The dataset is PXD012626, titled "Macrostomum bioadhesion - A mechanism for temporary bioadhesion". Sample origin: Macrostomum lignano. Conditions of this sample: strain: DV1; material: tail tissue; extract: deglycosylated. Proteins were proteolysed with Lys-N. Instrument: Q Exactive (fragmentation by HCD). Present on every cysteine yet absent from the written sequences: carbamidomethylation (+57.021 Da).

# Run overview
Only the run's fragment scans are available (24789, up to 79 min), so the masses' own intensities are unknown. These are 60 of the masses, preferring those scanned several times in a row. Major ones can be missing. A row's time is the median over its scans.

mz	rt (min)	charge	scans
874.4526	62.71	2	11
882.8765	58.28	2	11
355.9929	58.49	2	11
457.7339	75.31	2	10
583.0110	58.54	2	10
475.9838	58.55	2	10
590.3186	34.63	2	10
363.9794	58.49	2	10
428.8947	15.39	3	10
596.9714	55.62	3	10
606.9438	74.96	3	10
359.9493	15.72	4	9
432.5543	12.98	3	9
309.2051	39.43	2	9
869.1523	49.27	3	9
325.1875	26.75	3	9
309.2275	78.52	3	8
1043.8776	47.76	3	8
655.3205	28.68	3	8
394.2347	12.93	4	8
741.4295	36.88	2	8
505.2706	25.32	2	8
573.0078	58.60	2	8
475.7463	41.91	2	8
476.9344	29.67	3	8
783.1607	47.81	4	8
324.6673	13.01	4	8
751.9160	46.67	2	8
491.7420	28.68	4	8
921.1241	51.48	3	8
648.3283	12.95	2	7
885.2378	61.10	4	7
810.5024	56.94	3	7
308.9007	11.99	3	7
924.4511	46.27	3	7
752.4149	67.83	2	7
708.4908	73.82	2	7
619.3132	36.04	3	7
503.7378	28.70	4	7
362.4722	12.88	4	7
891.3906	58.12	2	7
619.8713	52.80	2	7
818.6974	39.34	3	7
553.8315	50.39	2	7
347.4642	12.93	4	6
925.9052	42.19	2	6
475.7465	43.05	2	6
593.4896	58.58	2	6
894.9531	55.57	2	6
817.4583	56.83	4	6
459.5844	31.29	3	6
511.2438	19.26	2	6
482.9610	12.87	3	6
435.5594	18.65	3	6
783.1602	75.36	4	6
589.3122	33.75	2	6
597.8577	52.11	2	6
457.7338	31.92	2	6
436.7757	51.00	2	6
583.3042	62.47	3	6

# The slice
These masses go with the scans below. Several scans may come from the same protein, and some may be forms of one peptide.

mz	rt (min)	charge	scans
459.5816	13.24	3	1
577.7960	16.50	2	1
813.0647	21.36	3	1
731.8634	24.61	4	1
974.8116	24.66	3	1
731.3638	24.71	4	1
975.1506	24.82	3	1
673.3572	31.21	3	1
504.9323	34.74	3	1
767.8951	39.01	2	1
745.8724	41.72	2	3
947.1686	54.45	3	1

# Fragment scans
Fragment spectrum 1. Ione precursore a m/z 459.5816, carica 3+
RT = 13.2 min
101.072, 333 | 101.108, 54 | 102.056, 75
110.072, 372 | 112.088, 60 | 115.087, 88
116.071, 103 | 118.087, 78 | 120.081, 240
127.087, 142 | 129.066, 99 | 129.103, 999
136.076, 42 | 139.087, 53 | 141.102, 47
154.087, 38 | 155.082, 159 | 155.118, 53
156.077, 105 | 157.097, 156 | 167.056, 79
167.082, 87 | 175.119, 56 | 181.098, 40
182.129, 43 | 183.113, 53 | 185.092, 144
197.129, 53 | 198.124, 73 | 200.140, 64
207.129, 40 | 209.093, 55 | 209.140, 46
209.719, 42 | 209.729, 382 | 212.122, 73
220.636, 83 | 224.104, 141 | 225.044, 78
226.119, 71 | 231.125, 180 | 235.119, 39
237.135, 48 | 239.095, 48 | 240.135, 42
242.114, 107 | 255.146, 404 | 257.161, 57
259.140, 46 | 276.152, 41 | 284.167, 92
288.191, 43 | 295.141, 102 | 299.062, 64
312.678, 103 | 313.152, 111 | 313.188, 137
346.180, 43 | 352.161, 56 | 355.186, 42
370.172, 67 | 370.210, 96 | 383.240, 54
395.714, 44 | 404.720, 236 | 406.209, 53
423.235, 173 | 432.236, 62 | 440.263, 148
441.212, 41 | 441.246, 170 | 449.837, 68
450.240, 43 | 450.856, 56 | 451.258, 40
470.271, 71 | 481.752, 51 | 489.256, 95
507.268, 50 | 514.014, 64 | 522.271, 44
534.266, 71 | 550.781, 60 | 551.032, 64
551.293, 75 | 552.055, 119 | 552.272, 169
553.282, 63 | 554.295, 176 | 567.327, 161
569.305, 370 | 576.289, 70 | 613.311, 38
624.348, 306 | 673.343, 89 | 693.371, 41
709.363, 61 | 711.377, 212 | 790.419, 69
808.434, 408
Fragment matches: y1 +V at 118.087; y2 +H at 255.146; y3 +K at 383.240; y4 +S at 470.271; y5 +P at 567.327; y5²⁺ at 284.167; y6 +G at 624.348; y6²⁺ at 312.678; y7 +S at 711.377; y8 +P at 808.434; y8²⁺ at 404.720; b2 +KA at 200.140; b3 +G at 257.161; b5 +PS at 441.246; b6 +Q at 569.305; y2-H2O at 237.135; y7-H2O at 693.371; y8-H2O at 790.419; y8-H2O²⁺ at 395.714; b2-H2O at 182.129; b2-NH3 at 183.113; b3-NH3 at 240.135; b5-H2O at 423.235; b5-H2O²⁺ at 212.122; b6-H2O at 551.293; b6-H2O²⁺ at 276.152; b12-NH3²⁺ at 553.282; a1 at 101.108; internal GPS-H2O at 224.104; internal AGP at 226.119; internal GPS at 242.114; internal PSQ-H2O at 295.141; internal PSQ at 313.152; internal PSK at 313.188; internal GPSQ at 370.172; internal GPSK at 370.210; internal PSGPSK at 554.295; immonium Q at 101.072; immonium H at 110.072
First choice: KAGPSQPSGPSKHV (very high, 99%)
Source protein: non-specific serine/threonine protein kinase (A0A1I8G1T6)

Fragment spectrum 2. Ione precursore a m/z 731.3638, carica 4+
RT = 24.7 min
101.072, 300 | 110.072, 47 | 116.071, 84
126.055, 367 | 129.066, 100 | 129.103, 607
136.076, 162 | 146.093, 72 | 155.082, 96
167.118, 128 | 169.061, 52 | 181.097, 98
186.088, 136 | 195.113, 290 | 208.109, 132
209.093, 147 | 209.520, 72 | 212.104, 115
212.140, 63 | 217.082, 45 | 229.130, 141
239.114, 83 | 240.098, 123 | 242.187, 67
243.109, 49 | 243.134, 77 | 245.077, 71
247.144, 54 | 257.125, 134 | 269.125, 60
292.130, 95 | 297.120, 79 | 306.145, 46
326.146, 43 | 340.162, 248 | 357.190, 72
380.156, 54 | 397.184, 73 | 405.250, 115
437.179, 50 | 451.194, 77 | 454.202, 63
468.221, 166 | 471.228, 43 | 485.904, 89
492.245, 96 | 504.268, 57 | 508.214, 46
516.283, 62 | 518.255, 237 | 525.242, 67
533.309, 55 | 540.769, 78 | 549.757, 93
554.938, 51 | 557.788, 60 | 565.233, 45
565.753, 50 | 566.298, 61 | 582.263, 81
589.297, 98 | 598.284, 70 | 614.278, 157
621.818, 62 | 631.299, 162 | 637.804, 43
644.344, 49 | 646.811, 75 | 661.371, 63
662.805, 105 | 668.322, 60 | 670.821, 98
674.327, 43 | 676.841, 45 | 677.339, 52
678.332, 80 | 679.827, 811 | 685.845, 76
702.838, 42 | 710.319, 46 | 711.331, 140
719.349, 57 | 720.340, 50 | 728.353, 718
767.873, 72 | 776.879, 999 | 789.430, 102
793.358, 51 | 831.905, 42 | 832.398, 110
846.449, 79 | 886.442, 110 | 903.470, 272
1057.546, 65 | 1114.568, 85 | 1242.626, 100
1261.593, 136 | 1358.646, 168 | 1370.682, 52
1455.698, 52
Fragment matches: y4 at 504.268; y6 +SS at 678.332; y7 +D at 793.358; y7²⁺ at 397.184; y12 at 1261.593; y12²⁺ at 631.299; y13 +P at 1358.646; y13²⁺ at 679.827; y14 +P at 1455.698; y14²⁺ at 728.353; y14³⁺ at 485.904; y15²⁺ +P at 776.879; y15³⁺ at 518.255; b2 +KL at 242.187; b3 +Y at 405.250; b4 +Q at 533.309; b5 +Q at 661.371; b6 +Q at 789.430; b7 +G at 846.449; b8 +G at 903.470; b10 +PG at 1057.546; b11 +G at 1114.568; b11²⁺ at 557.788; b12 +Q at 1242.626; b12²⁺ at 621.818; b13 +Q at 1370.682; b13²⁺ at 685.845; y2-H2O at 243.134; y13-H2O²⁺ at 670.821; y14-H2O²⁺ at 719.349; y15-H2O²⁺ at 767.873; y16-H2O²⁺ at 831.905; y16-NH3²⁺ at 832.398; b4-NH3 at 516.283; b5-NH3 at 644.344; b8-NH3 at 886.442; b13-H2O²⁺ at 676.841; b13-NH3²⁺ at 677.339; internal GP at 155.082; internal PP-CO at 167.118; internal QG at 186.088; internal PP at 195.113; internal GGP at 212.104; internal DE-CO at 217.082; internal QQ-CO at 229.130; internal QGG at 243.109; internal DE at 245.077; internal QQ at 257.125; internal GGPG at 269.125; internal YQ at 292.130; internal QGGP at 340.162; internal PGGQQ at 468.221; internal PPGGEK at 566.298; immonium Q at 101.072; immonium Y at 136.076
First choice: KLYQQQGGPGGQQPPPPGGEKDSSKDEL (very high, 99%)
Source protein: BiP (A0A1I8H5I1)

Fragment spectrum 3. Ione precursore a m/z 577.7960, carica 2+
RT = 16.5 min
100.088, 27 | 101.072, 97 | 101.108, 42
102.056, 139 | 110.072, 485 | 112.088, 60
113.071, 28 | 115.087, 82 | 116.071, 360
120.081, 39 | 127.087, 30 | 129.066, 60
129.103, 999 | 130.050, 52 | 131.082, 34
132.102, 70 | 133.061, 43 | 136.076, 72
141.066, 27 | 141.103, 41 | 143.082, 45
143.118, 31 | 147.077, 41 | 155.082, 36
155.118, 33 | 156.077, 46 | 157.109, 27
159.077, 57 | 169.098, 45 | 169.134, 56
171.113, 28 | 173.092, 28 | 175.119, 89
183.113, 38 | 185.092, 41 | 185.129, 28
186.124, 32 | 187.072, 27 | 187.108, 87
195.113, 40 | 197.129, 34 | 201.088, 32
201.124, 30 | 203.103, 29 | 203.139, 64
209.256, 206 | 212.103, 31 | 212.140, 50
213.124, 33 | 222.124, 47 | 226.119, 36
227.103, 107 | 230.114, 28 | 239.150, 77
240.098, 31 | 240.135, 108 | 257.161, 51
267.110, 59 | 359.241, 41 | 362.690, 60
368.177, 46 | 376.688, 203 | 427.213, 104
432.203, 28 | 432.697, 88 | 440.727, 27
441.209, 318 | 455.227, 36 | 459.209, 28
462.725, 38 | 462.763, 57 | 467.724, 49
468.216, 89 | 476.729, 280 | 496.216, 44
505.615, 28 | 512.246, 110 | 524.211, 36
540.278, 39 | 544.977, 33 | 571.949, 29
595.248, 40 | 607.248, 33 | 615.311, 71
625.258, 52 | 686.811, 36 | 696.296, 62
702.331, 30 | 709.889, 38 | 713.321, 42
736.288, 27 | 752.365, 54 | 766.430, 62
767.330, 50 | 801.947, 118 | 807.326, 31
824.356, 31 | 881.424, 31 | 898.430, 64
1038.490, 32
Fragment matches: y1 +I at 132.102; y2 +A at 203.139; y5 +HEA at 540.278; y9 at 898.430; b2 +KQ at 257.161; b6 at 615.311; b7 +H at 752.365; b7²⁺ at 376.688; b8²⁺ +E at 441.209; b9²⁺ +A at 476.729; b10²⁺ +A at 512.246; y2-H2O at 185.129; b2-H2O at 239.150; b2-NH3 at 240.135; b7-NH3²⁺ at 368.177; b8-H2O²⁺ at 432.203; b8-NH3²⁺ at 432.697; b9-H2O²⁺ at 467.724; b9-NH3²⁺ at 468.216; a1 at 101.108; internal TAG-H2O at 212.103; internal TAG at 230.114; immonium Q at 101.072; immonium E at 102.056; immonium H at 110.072
First choice: KQTAGEHEAAI (very high, 99%)
Source protein: Outer dynein arm-docking complex subunit 4 (BOX15_Mlig006729g1, A0A267FH50)

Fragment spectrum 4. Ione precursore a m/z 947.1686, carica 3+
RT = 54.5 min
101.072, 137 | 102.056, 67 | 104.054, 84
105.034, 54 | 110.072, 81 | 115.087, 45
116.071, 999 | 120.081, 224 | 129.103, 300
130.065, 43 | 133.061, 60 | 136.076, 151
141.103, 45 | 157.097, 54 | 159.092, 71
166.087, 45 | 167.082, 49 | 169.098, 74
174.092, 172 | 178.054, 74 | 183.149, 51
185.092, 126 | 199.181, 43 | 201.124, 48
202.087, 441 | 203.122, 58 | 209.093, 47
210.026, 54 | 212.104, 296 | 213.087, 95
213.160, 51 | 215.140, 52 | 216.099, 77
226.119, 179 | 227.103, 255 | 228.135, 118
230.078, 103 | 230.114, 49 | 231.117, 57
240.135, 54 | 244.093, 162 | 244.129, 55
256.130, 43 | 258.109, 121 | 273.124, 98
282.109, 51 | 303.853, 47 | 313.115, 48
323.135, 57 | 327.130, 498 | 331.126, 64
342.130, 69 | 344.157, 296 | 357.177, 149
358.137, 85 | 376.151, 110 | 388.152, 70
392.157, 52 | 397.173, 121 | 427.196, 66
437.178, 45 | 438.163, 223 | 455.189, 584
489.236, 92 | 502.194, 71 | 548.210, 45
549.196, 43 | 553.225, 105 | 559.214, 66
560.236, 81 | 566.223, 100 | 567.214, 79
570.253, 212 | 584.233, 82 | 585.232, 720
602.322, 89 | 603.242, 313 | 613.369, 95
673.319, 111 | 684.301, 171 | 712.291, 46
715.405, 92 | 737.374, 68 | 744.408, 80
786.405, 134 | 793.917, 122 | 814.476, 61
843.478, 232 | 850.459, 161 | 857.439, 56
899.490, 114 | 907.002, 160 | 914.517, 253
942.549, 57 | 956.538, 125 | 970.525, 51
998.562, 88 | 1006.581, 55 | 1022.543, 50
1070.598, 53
Fragment matches: y1 +P at 116.071; y2 +Q at 244.129; y5 +PND at 570.253; b2²⁺ +KK at 129.103; b5 +NEI at 613.369; b6 +M at 744.408; b7 +V at 843.478; b8 +A at 914.517; b13²⁺ at 737.374; b14²⁺ +L at 793.917; b15²⁺ +L at 850.459; b16²⁺ +L at 907.002; b17²⁺ +V at 956.538; y2-H2O at 226.119; y2-NH3 at 227.103; y3-NH3 at 342.130; y4-H2O at 455.189; y5-NH3 at 553.225; internal APS at 256.130; internal PND at 327.130; internal NEI at 357.177; internal NDQ at 358.137; internal PDY at 376.151; internal PSPD at 397.173; internal PDYL at 489.236; internal PSPDY at 560.236; internal PDYLL at 602.322; internal PSPDYL at 673.319; internal PDYLLL at 715.405; immonium Q at 101.072; immonium E at 102.056; immonium M at 104.054; immonium Y at 136.076
First choice: KKNEIMVAPSPDYLLLVVQEPNDQP via the M+2 peak (very high, 98%)
Source protein: Roadblock/LAMTOR2 domain-containing protein (BOX15_Mlig029386g2, A0A267FK86)

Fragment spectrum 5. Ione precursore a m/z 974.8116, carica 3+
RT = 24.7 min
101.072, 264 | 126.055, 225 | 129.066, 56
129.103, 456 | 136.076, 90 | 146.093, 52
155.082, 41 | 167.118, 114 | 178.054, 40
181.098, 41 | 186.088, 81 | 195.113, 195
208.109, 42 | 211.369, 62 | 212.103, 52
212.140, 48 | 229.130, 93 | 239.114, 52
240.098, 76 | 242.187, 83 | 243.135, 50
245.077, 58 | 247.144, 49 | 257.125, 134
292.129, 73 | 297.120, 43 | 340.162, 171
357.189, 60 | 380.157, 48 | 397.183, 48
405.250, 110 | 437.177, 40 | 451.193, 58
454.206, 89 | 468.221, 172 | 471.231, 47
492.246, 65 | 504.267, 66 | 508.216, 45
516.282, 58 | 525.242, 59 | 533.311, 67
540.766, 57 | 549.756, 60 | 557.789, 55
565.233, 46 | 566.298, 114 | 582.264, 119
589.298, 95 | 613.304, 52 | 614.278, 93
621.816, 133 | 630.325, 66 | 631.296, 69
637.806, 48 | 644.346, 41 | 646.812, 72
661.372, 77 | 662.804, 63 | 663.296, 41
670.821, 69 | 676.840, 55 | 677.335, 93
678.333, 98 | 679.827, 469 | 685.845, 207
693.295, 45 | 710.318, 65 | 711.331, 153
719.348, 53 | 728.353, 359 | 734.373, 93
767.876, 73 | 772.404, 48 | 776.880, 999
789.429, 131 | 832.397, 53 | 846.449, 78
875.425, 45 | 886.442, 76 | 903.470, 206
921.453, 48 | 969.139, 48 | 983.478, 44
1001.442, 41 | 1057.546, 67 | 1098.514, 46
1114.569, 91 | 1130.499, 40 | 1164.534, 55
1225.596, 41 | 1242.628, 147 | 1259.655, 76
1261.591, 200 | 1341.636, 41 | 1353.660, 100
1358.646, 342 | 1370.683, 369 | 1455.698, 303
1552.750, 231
Same neutral mass as scan 2, at another charge and at about the same time. Recurring here: scan 2's y7²⁺, y12, y12²⁺, y13, y13²⁺, y14, y14²⁺ and y15²⁺.
Fragment matches: y4 at 504.267; y6 +SS at 678.333; y7²⁺ +D at 397.183; y8 +K at 921.453; y11 +GGE at 1164.534; y12 +P at 1261.591; y12²⁺ at 631.296; y13 +P at 1358.646; y13²⁺ at 679.827; y14 +P at 1455.698; y14²⁺ at 728.353; y15 +P at 1552.750; y15²⁺ at 776.880; b2 +KL at 242.187; b3 +Y at 405.250; b4 +Q at 533.311; b5 +Q at 661.372; b6 +Q at 789.429; b7 +G at 846.449; b8 +G at 903.470; b10 +PG at 1057.546; b11 +G at 1114.569; b11²⁺ at 557.789; b12 +Q at 1242.628; b12²⁺ at 621.816; b13 +Q at 1370.683; b13²⁺ at 685.845; b14²⁺ +P at 734.373; y2-H2O at 243.135; y13-H2O²⁺ at 670.821; y14-H2O²⁺ at 719.348; y15-H2O²⁺ at 767.876; y16-NH3²⁺ at 832.397; b4-NH3 at 516.282; b5-NH3 at 644.346; b6-NH3 at 772.404; b8-NH3 at 886.442; b12-NH3 at 1225.596; b12-NH3²⁺ at 613.304; b13-NH3 at 1353.660; b13-H2O²⁺ at 676.840; b13-NH3²⁺ at 677.335; prec-NH3³⁺ at 969.139; internal GP at 155.082; internal PP-CO at 167.118; internal QG at 186.088; internal PP at 195.113; internal GGP at 212.103; internal QQ-CO at 229.130; internal DE at 245.077; internal QQ at 257.125; internal YQ at 292.129; internal QGGP at 340.162; internal PGGQQ at 468.221; internal PPGGEK at 566.298; immonium Q at 101.072; immonium Y at 136.076
First choice: KLYQQQGGPGGQQPPPPGGEKDSSKDEL (very high, 99%)
Source protein: BiP (A0A1I8H5I1)

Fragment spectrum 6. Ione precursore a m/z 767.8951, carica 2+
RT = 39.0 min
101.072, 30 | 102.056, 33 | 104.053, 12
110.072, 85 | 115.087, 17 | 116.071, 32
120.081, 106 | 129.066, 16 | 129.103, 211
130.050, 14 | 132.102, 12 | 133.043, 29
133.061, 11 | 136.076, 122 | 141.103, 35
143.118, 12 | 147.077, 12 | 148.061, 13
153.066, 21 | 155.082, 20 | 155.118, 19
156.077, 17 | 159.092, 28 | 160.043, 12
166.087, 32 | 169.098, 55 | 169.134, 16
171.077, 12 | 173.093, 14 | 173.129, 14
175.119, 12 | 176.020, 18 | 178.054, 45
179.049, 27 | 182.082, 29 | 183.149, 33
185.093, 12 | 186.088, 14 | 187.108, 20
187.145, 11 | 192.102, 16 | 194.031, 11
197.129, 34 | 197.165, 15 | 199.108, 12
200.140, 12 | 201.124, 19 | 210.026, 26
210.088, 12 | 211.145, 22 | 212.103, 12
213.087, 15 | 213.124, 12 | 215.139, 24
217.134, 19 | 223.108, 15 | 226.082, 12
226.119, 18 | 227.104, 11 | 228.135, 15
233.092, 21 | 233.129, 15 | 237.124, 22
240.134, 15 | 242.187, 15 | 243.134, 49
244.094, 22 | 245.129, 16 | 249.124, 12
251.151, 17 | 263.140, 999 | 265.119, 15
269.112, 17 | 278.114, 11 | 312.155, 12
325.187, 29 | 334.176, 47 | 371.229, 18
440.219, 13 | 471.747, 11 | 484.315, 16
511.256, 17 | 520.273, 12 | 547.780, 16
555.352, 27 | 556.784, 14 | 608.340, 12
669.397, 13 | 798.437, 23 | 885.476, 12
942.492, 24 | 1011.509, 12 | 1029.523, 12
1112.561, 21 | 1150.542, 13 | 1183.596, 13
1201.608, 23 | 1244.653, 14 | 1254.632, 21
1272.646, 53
Fragment matches: y1 +F at 166.087; y2 +P at 263.140; y3 +A at 334.176; b2 +KL at 242.187; b3 +E at 371.229; b4 +L at 484.315; b5 +A at 555.352; b6 +N at 669.397; b7 +E at 798.437; b8 +S at 885.476; b9 +G at 942.492; b9²⁺ at 471.747; b10 +S at 1029.523; b12 +TA at 1201.608; b13 +A at 1272.646; y2-H2O at 245.129; b10-H2O at 1011.509; b11-H2O at 1112.561; b11-H2O²⁺ at 556.784; b12-H2O at 1183.596; b13-H2O at 1254.632; a13 at 1244.653; internal AP-CO at 141.103; internal TA-H2O at 155.082; internal AP at 169.098; internal TA at 173.093; internal AN at 186.088; internal LE-CO at 215.139; internal NE-H2O at 226.082; internal AAP at 240.134; internal LE at 243.134; internal NE at 244.094; immonium E at 102.056; immonium F at 120.081
First choice: KLELANESGSTAAPF (very high, 99%)
Source protein: non-specific serine/threonine protein kinase (A0A1I8G1T6)

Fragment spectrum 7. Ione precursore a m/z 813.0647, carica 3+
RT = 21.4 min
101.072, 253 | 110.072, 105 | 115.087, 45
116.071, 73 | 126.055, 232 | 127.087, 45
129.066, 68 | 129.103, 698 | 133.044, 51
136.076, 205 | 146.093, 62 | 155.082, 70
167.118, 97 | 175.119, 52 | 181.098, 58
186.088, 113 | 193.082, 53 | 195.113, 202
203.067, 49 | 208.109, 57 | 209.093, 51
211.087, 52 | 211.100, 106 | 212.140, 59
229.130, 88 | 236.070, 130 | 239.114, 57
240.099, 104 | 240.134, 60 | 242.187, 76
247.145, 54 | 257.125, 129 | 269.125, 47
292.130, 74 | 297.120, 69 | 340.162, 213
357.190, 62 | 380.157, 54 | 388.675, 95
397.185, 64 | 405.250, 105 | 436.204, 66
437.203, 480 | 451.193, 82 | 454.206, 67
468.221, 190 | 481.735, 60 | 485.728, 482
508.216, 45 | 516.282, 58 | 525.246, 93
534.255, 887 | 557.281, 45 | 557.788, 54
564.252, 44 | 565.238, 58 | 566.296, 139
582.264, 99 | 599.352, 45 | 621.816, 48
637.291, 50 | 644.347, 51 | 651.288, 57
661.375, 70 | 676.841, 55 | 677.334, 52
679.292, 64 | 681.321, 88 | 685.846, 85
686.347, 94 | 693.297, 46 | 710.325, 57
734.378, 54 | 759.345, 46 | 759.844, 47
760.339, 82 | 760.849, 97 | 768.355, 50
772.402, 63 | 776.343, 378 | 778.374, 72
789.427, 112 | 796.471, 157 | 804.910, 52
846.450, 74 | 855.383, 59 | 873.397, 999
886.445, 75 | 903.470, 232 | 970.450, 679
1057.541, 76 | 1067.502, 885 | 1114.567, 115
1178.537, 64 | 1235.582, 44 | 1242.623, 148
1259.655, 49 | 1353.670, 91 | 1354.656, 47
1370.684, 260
Relative to scan 5, this peptide measures about 485.24 Da lighter. Shared peaks include scan 5's b10, b11, b11²⁺, b12, b12²⁺, b13, b13²⁺ and b14²⁺. Shifted by that mass, divided by the ion's charge: that scan's y8 to 436.204 (y4 here), y11 to 679.292 (y7 here), y12 to 776.343 (y8 here), y12²⁺ to 388.675 (y8²⁺ here), y13 to 873.397 (y9 here).
Fragment matches: y2 +SS at 193.082; y4 +KD at 436.204; y7 +GGE at 679.292; y8 +P at 776.343; y8²⁺ at 388.675; y9 +P at 873.397; y9²⁺ at 437.203; y10 +P at 970.450; y10²⁺ at 485.728; y11 +P at 1067.502; y11²⁺ at 534.255; b2 +KL at 242.187; b3 +Y at 405.250; b6 +QQQ at 789.427; b7 +G at 846.450; b8 +G at 903.470; b10 +PG at 1057.541; b11 +G at 1114.567; b11²⁺ at 557.788; b12 +Q at 1242.623; b12²⁺ at 621.816; b13 +Q at 1370.684; b13²⁺ at 685.846; b14²⁺ +P at 734.378; y9-H2O at 855.383; y11-H2O²⁺ at 525.246; y12-NH3 at 1178.537; y15-H2O²⁺ at 710.325; y16-NH3²⁺ at 759.345; b4-NH3 at 516.282; b5-NH3 at 644.347; b6-NH3 at 772.402; b8-NH3 at 886.445; b13-NH3 at 1353.670; b13-H2O²⁺ at 676.841; b13-NH3²⁺ at 677.334; internal GP-CO at 127.087; internal GP at 155.082; internal PP-CO at 167.118; internal QG at 186.088; internal PP at 195.113; internal DS at 203.067; internal QQ-CO at 229.130; internal QQ at 257.125; internal GGPG at 269.125; internal YQ at 292.130; internal QGGP at 340.162; internal PGGQQ at 468.221; internal PPGGEK at 566.296; immonium Q at 101.072; immonium Y at 136.076; b13²⁺ isotope at 686.347; y16-NH3²⁺ isotope at 759.844; y16-NH3²⁺ 2nd isotope at 760.339
First choice: KLYQQQGGPGGQQPPPPGGEKDSS (very high, 99%)
Source protein: BiP (A0A1I8H5I1)

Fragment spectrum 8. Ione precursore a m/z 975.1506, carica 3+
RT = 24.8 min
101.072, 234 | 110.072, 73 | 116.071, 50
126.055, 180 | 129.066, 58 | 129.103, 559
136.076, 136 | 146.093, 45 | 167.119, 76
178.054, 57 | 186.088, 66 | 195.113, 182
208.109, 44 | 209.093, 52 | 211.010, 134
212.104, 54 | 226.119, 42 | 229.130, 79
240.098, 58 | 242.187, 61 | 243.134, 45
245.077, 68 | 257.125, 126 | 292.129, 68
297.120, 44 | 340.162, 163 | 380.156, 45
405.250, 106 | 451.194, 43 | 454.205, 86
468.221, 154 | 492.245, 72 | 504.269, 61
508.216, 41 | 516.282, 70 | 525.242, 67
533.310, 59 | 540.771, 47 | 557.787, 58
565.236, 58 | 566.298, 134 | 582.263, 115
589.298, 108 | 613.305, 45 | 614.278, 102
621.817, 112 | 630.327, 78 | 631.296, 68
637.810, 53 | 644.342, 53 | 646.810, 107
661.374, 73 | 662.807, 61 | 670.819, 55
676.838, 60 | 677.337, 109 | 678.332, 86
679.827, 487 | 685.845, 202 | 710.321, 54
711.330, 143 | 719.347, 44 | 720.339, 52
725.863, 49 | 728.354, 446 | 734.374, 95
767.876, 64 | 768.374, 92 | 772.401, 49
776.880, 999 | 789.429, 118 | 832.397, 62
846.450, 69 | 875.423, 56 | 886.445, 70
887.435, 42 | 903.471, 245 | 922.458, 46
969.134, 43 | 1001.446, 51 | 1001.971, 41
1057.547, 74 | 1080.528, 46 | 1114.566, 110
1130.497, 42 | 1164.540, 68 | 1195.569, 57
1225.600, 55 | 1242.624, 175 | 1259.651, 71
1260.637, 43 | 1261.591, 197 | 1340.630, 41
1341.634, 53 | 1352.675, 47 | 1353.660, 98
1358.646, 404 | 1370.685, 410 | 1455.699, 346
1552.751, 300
Fragment matches: y4 at 504.269; y6 +SS at 678.332; y11 at 1164.540; y12 +P at 1261.591; y12²⁺ at 631.296; y13 +P at 1358.646; y13²⁺ at 679.827; y14 +P at 1455.699; y14²⁺ at 728.354; y15 +P at 1552.751; y15²⁺ at 776.880; y24²⁺ at 1195.569; b2 +KL at 242.187; b3 +Y at 405.250; b4 +Q at 533.310; b5 +Q at 661.374; b6 +Q at 789.429; b7 +G at 846.450; b8 +G at 903.471; b10 +PG at 1057.547; b11 +G at 1114.566; b11²⁺ at 557.787; b12 +Q at 1242.624; b12²⁺ at 621.817; b13 +Q at 1370.685; b13²⁺ at 685.845; b14²⁺ +P at 734.374; y2-H2O at 243.134; y13-H2O at 1340.630; y13-H2O²⁺ at 670.819; y14-H2O²⁺ at 719.347; y15-H2O²⁺ at 767.876; y15-NH3²⁺ at 768.374; y16-NH3²⁺ at 832.397; y20-NH3²⁺ at 1001.971; b4-NH3 at 516.282; b5-NH3 at 644.342; b6-NH3 at 772.401; b8-NH3 at 886.445; b12-NH3 at 1225.600; b12-NH3²⁺ at 613.305; b13-H2O at 1352.675; b13-NH3 at 1353.660; b13-H2O²⁺ at 676.838; b13-NH3²⁺ at 677.337; b14-NH3²⁺ at 725.863; prec-NH3³⁺ at 969.134; internal PP-CO at 167.119; internal QG at 186.088; internal PP at 195.113; internal GGP at 212.104; internal QP at 226.119; internal QQ-CO at 229.130; internal DE at 245.077; internal QQ at 257.125; internal YQ at 292.129; internal QGGP at 340.162; internal PGGQQ at 468.221; internal PPGGEK at 566.298; immonium Q at 101.072; immonium Y at 136.076; y13-H2O isotope at 1341.634
First choice: KLYQQQGGPGGQQPPPPGGEKDSSKDEL via the M+1 peak (very high, 99%)
Source protein: BiP (A0A1I8H5I1)

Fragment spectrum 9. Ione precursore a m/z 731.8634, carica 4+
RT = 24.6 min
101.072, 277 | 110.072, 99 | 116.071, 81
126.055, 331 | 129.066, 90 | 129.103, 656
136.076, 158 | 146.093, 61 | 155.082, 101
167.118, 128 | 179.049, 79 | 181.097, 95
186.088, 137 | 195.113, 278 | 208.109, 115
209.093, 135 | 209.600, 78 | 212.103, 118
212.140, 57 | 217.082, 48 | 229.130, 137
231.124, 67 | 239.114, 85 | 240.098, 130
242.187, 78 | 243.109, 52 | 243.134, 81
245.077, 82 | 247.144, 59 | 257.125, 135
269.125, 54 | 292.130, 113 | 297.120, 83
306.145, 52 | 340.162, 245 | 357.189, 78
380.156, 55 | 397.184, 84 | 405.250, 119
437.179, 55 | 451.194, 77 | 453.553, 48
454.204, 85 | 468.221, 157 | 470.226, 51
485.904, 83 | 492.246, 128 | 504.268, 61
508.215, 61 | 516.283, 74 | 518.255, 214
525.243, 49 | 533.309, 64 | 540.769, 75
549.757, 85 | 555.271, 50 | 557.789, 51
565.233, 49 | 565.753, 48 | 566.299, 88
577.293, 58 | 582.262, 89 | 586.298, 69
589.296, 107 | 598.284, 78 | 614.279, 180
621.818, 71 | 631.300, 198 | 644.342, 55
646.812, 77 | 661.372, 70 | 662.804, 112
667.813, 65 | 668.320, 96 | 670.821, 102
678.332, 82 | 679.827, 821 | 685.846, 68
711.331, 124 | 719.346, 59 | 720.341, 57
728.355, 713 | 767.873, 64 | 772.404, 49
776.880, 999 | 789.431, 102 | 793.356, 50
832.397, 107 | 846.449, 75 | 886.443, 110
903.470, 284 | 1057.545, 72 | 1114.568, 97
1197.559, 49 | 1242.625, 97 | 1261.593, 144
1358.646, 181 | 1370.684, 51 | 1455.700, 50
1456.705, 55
Fragment matches: y4 at 504.268; y6 +SS at 678.332; y7 +D at 793.356; y7²⁺ at 397.184; y12 at 1261.593; y12²⁺ at 631.300; y13 +P at 1358.646; y13²⁺ at 679.827; y13³⁺ at 453.553; y14 +P at 1455.700; y14²⁺ at 728.355; y14³⁺ at 485.904; y15²⁺ +P at 776.880; y15³⁺ at 518.255; b2 +KL at 242.187; b3 +Y at 405.250; b4 +Q at 533.309; b5 +Q at 661.372; b6 +Q at 789.431; b7 +G at 846.449; b8 +G at 903.470; b10 +PG at 1057.545; b11 +G at 1114.568; b11²⁺ at 557.789; b12 +Q at 1242.625; b12²⁺ at 621.818; b13 +Q at 1370.684; b13²⁺ at 685.846; y2-H2O at 243.134; y13-H2O²⁺ at 670.821; y14-H2O²⁺ at 719.346; y15-H2O²⁺ at 767.873; y16-NH3²⁺ at 832.397; b4-NH3 at 516.283; b5-NH3 at 644.342; b6-NH3 at 772.404; b8-NH3 at 886.443; internal GP at 155.082; internal PP-CO at 167.118; internal QG at 186.088; internal PP at 195.113; internal GGP at 212.103; internal DE-CO at 217.082; internal QQ-CO at 229.130; internal QGG at 243.109; internal DE at 245.077; internal QQ at 257.125; internal GGPG at 269.125; internal YQ at 292.130; internal QGGP at 340.162; internal PGGQQ at 468.221; immonium Q at 101.072; immonium Y at 136.076; y14 isotope at 1456.705
First choice: KLYQQQGGPGGQQPPPPGGEKDSSKDEL via the M+2 peak (very high, 99%)
Source protein: BiP (A0A1I8H5I1)

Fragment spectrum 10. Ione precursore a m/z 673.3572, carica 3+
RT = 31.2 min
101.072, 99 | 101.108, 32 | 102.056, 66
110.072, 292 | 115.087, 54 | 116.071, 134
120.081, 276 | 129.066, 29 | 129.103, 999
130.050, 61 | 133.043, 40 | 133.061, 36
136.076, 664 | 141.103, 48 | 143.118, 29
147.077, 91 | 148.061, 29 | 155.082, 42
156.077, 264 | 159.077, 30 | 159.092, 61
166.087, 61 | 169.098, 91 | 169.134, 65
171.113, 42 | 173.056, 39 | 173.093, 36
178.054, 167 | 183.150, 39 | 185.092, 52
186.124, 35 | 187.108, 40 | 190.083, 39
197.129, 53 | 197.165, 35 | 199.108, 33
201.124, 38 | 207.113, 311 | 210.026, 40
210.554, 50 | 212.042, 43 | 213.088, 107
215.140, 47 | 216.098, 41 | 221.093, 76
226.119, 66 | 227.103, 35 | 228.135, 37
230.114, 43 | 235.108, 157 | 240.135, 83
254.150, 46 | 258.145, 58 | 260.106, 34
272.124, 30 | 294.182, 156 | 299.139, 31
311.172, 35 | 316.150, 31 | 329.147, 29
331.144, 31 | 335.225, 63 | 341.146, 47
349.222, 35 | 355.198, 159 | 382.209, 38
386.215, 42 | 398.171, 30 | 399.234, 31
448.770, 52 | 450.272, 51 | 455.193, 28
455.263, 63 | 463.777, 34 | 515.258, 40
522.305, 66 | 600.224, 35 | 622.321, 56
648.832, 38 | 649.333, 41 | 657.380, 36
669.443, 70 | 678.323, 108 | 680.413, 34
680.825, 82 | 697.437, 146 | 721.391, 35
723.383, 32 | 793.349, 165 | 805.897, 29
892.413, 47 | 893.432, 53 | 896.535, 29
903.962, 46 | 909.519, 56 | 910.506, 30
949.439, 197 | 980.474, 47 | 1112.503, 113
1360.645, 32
Fragment matches: y1 +F at 166.087; y2 +K at 294.182; y3²⁺ +V at 197.129; y4 +G at 450.272; y6 +GD at 622.321; y7 +V at 721.391; y9 +GD at 893.432; y10 +S at 980.474; b6 at 697.437; b6²⁺ at 349.222; b8 +PD at 909.519; b8²⁺ at 455.263; b12²⁺ at 648.832; b6-NH3 at 680.413; a1 at 101.108; a6 at 669.443; immonium Q at 101.072; immonium E at 102.056; immonium F at 120.081; b12²⁺ isotope at 649.333
First choice: KLERAVPDQSGDVGDGVKF via the M+1 peak (high, 90%)
Source protein: non-specific serine/threonine protein kinase (A0A1I8G1T6)

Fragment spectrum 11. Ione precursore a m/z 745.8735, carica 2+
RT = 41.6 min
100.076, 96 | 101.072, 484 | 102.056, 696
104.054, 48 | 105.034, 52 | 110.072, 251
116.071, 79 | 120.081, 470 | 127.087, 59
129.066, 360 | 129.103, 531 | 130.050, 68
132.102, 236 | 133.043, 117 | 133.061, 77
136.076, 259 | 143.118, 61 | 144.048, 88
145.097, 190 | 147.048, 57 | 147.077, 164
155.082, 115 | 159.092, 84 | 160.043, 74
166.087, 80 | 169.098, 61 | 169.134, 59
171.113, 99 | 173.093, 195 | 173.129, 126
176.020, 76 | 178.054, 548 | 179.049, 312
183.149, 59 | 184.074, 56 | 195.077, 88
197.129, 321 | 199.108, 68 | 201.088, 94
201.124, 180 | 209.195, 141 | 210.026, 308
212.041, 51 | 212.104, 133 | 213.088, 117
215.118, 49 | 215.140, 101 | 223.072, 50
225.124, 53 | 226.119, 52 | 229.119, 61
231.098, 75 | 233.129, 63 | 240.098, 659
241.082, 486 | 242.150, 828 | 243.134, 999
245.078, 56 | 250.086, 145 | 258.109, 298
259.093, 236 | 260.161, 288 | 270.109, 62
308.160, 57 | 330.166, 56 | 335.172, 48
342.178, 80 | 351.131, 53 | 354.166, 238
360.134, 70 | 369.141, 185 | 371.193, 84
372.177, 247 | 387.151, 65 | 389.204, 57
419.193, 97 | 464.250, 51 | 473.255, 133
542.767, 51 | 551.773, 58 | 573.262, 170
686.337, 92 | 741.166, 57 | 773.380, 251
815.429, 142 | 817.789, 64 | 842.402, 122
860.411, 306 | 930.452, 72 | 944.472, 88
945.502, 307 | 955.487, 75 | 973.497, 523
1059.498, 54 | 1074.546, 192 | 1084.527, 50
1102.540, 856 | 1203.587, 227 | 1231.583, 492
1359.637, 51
Fragment matches: no assignments
First choice: no peptide assigned

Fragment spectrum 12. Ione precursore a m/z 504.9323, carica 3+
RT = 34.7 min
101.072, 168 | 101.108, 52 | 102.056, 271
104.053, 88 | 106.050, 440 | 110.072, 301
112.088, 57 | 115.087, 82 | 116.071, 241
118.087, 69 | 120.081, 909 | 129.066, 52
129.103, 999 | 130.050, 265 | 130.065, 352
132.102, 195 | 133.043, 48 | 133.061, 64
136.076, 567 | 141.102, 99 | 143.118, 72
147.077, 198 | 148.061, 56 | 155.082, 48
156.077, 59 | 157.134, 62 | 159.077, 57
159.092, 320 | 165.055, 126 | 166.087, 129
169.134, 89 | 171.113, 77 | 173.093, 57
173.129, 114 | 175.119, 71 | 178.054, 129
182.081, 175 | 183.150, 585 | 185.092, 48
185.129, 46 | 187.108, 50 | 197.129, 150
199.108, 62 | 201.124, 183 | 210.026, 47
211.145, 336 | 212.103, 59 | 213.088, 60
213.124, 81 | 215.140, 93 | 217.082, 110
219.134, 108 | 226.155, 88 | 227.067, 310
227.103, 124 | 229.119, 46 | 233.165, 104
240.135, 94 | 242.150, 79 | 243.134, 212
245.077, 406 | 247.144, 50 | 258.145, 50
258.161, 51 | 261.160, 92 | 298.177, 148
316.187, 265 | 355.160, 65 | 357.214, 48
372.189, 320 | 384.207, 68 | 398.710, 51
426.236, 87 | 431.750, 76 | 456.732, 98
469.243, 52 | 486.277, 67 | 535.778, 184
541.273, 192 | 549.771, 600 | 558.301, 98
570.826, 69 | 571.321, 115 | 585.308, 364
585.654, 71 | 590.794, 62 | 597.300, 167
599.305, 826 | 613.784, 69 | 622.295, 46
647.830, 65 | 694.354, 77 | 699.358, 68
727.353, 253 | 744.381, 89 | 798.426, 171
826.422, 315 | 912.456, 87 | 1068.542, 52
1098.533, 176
Fragment matches: y1 +S at 106.050; y2 +L at 219.134; y3 +P at 316.187; b3 +KQD at 372.189; b4 +P at 469.243; b8 at 912.456; b8²⁺ at 456.732; b9 +W at 1098.533; b9²⁺ at 549.771; b10²⁺ +V at 599.305; b11²⁺ +P at 647.830; y2-H2O at 201.124; y3-H2O at 298.177; b2-NH3 at 240.135; b3-NH3 at 355.160; b10-NH3²⁺ at 590.794; a1 at 101.108; internal PRTGE at 541.273; internal PRTGEW at 727.353; immonium Q at 101.072; immonium E at 102.056; immonium R-NH3 at 112.088; immonium W at 159.092
First choice: KQDPRTGEWVPLS (very high, 99%)
Source protein: non-specific serine/threonine protein kinase (A0A1I8G1T6)

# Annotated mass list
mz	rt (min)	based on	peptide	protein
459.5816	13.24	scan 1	KAGPSQPSGPSKHV	non-specific serine/threonine protein kinase (A0A1I8G1T6)
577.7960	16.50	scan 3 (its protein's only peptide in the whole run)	KQTAGEHEAAI	Outer dynein arm-docking complex subunit 4 (A0A267FH50) (rests on one peptide)
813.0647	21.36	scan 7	KLYQQQGGPGGQQPPPPGGEKDSS	BiP (A0A1I8H5I1)
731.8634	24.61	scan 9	KLYQQQGGPGGQQPPPPGGEKDSSKDEL via the M+2 peak	BiP (A0A1I8H5I1)
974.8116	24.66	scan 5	KLYQQQGGPGGQQPPPPGGEKDSSKDEL	BiP (A0A1I8H5I1)
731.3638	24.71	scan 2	KLYQQQGGPGGQQPPPPGGEKDSSKDEL	BiP (A0A1I8H5I1)
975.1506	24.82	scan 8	KLYQQQGGPGGQQPPPPGGEKDSSKDEL via the M+1 peak	BiP (A0A1I8H5I1)
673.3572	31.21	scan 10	KLERAVPDQSGDVGDGVKF via the M+1 peak	non-specific serine/threonine protein kinase (A0A1I8G1T6)
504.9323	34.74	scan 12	KQDPRTGEWVPLS	non-specific serine/threonine protein kinase (A0A1I8G1T6)
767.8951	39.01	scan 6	KLELANESGSTAAPF	non-specific serine/threonine protein kinase (A0A1I8G1T6)
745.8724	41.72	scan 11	not assigned	-
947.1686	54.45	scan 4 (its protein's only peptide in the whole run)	KKNEIMVAPSPDYLLLVVQEPNDQP via the M+2 peak	Roadblock/LAMTOR2 domain-containing protein (A0A267FK86) (rests on one peptide)

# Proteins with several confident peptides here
- Scans 1, 6, 10 and 12: 4 peptides of non-specific serine/threonine protein kinase (A0A1I8G1T6). These scans cover residues 1065-1078, 1923-1935, 2282-2300 and 2352-2366 of its 4095 residues.
- Scans 2, 5, 7, 8 and 9: 2 peptides of BiP (A0A1I8H5I1). These scans cover residues 652-679 of its 679 residues.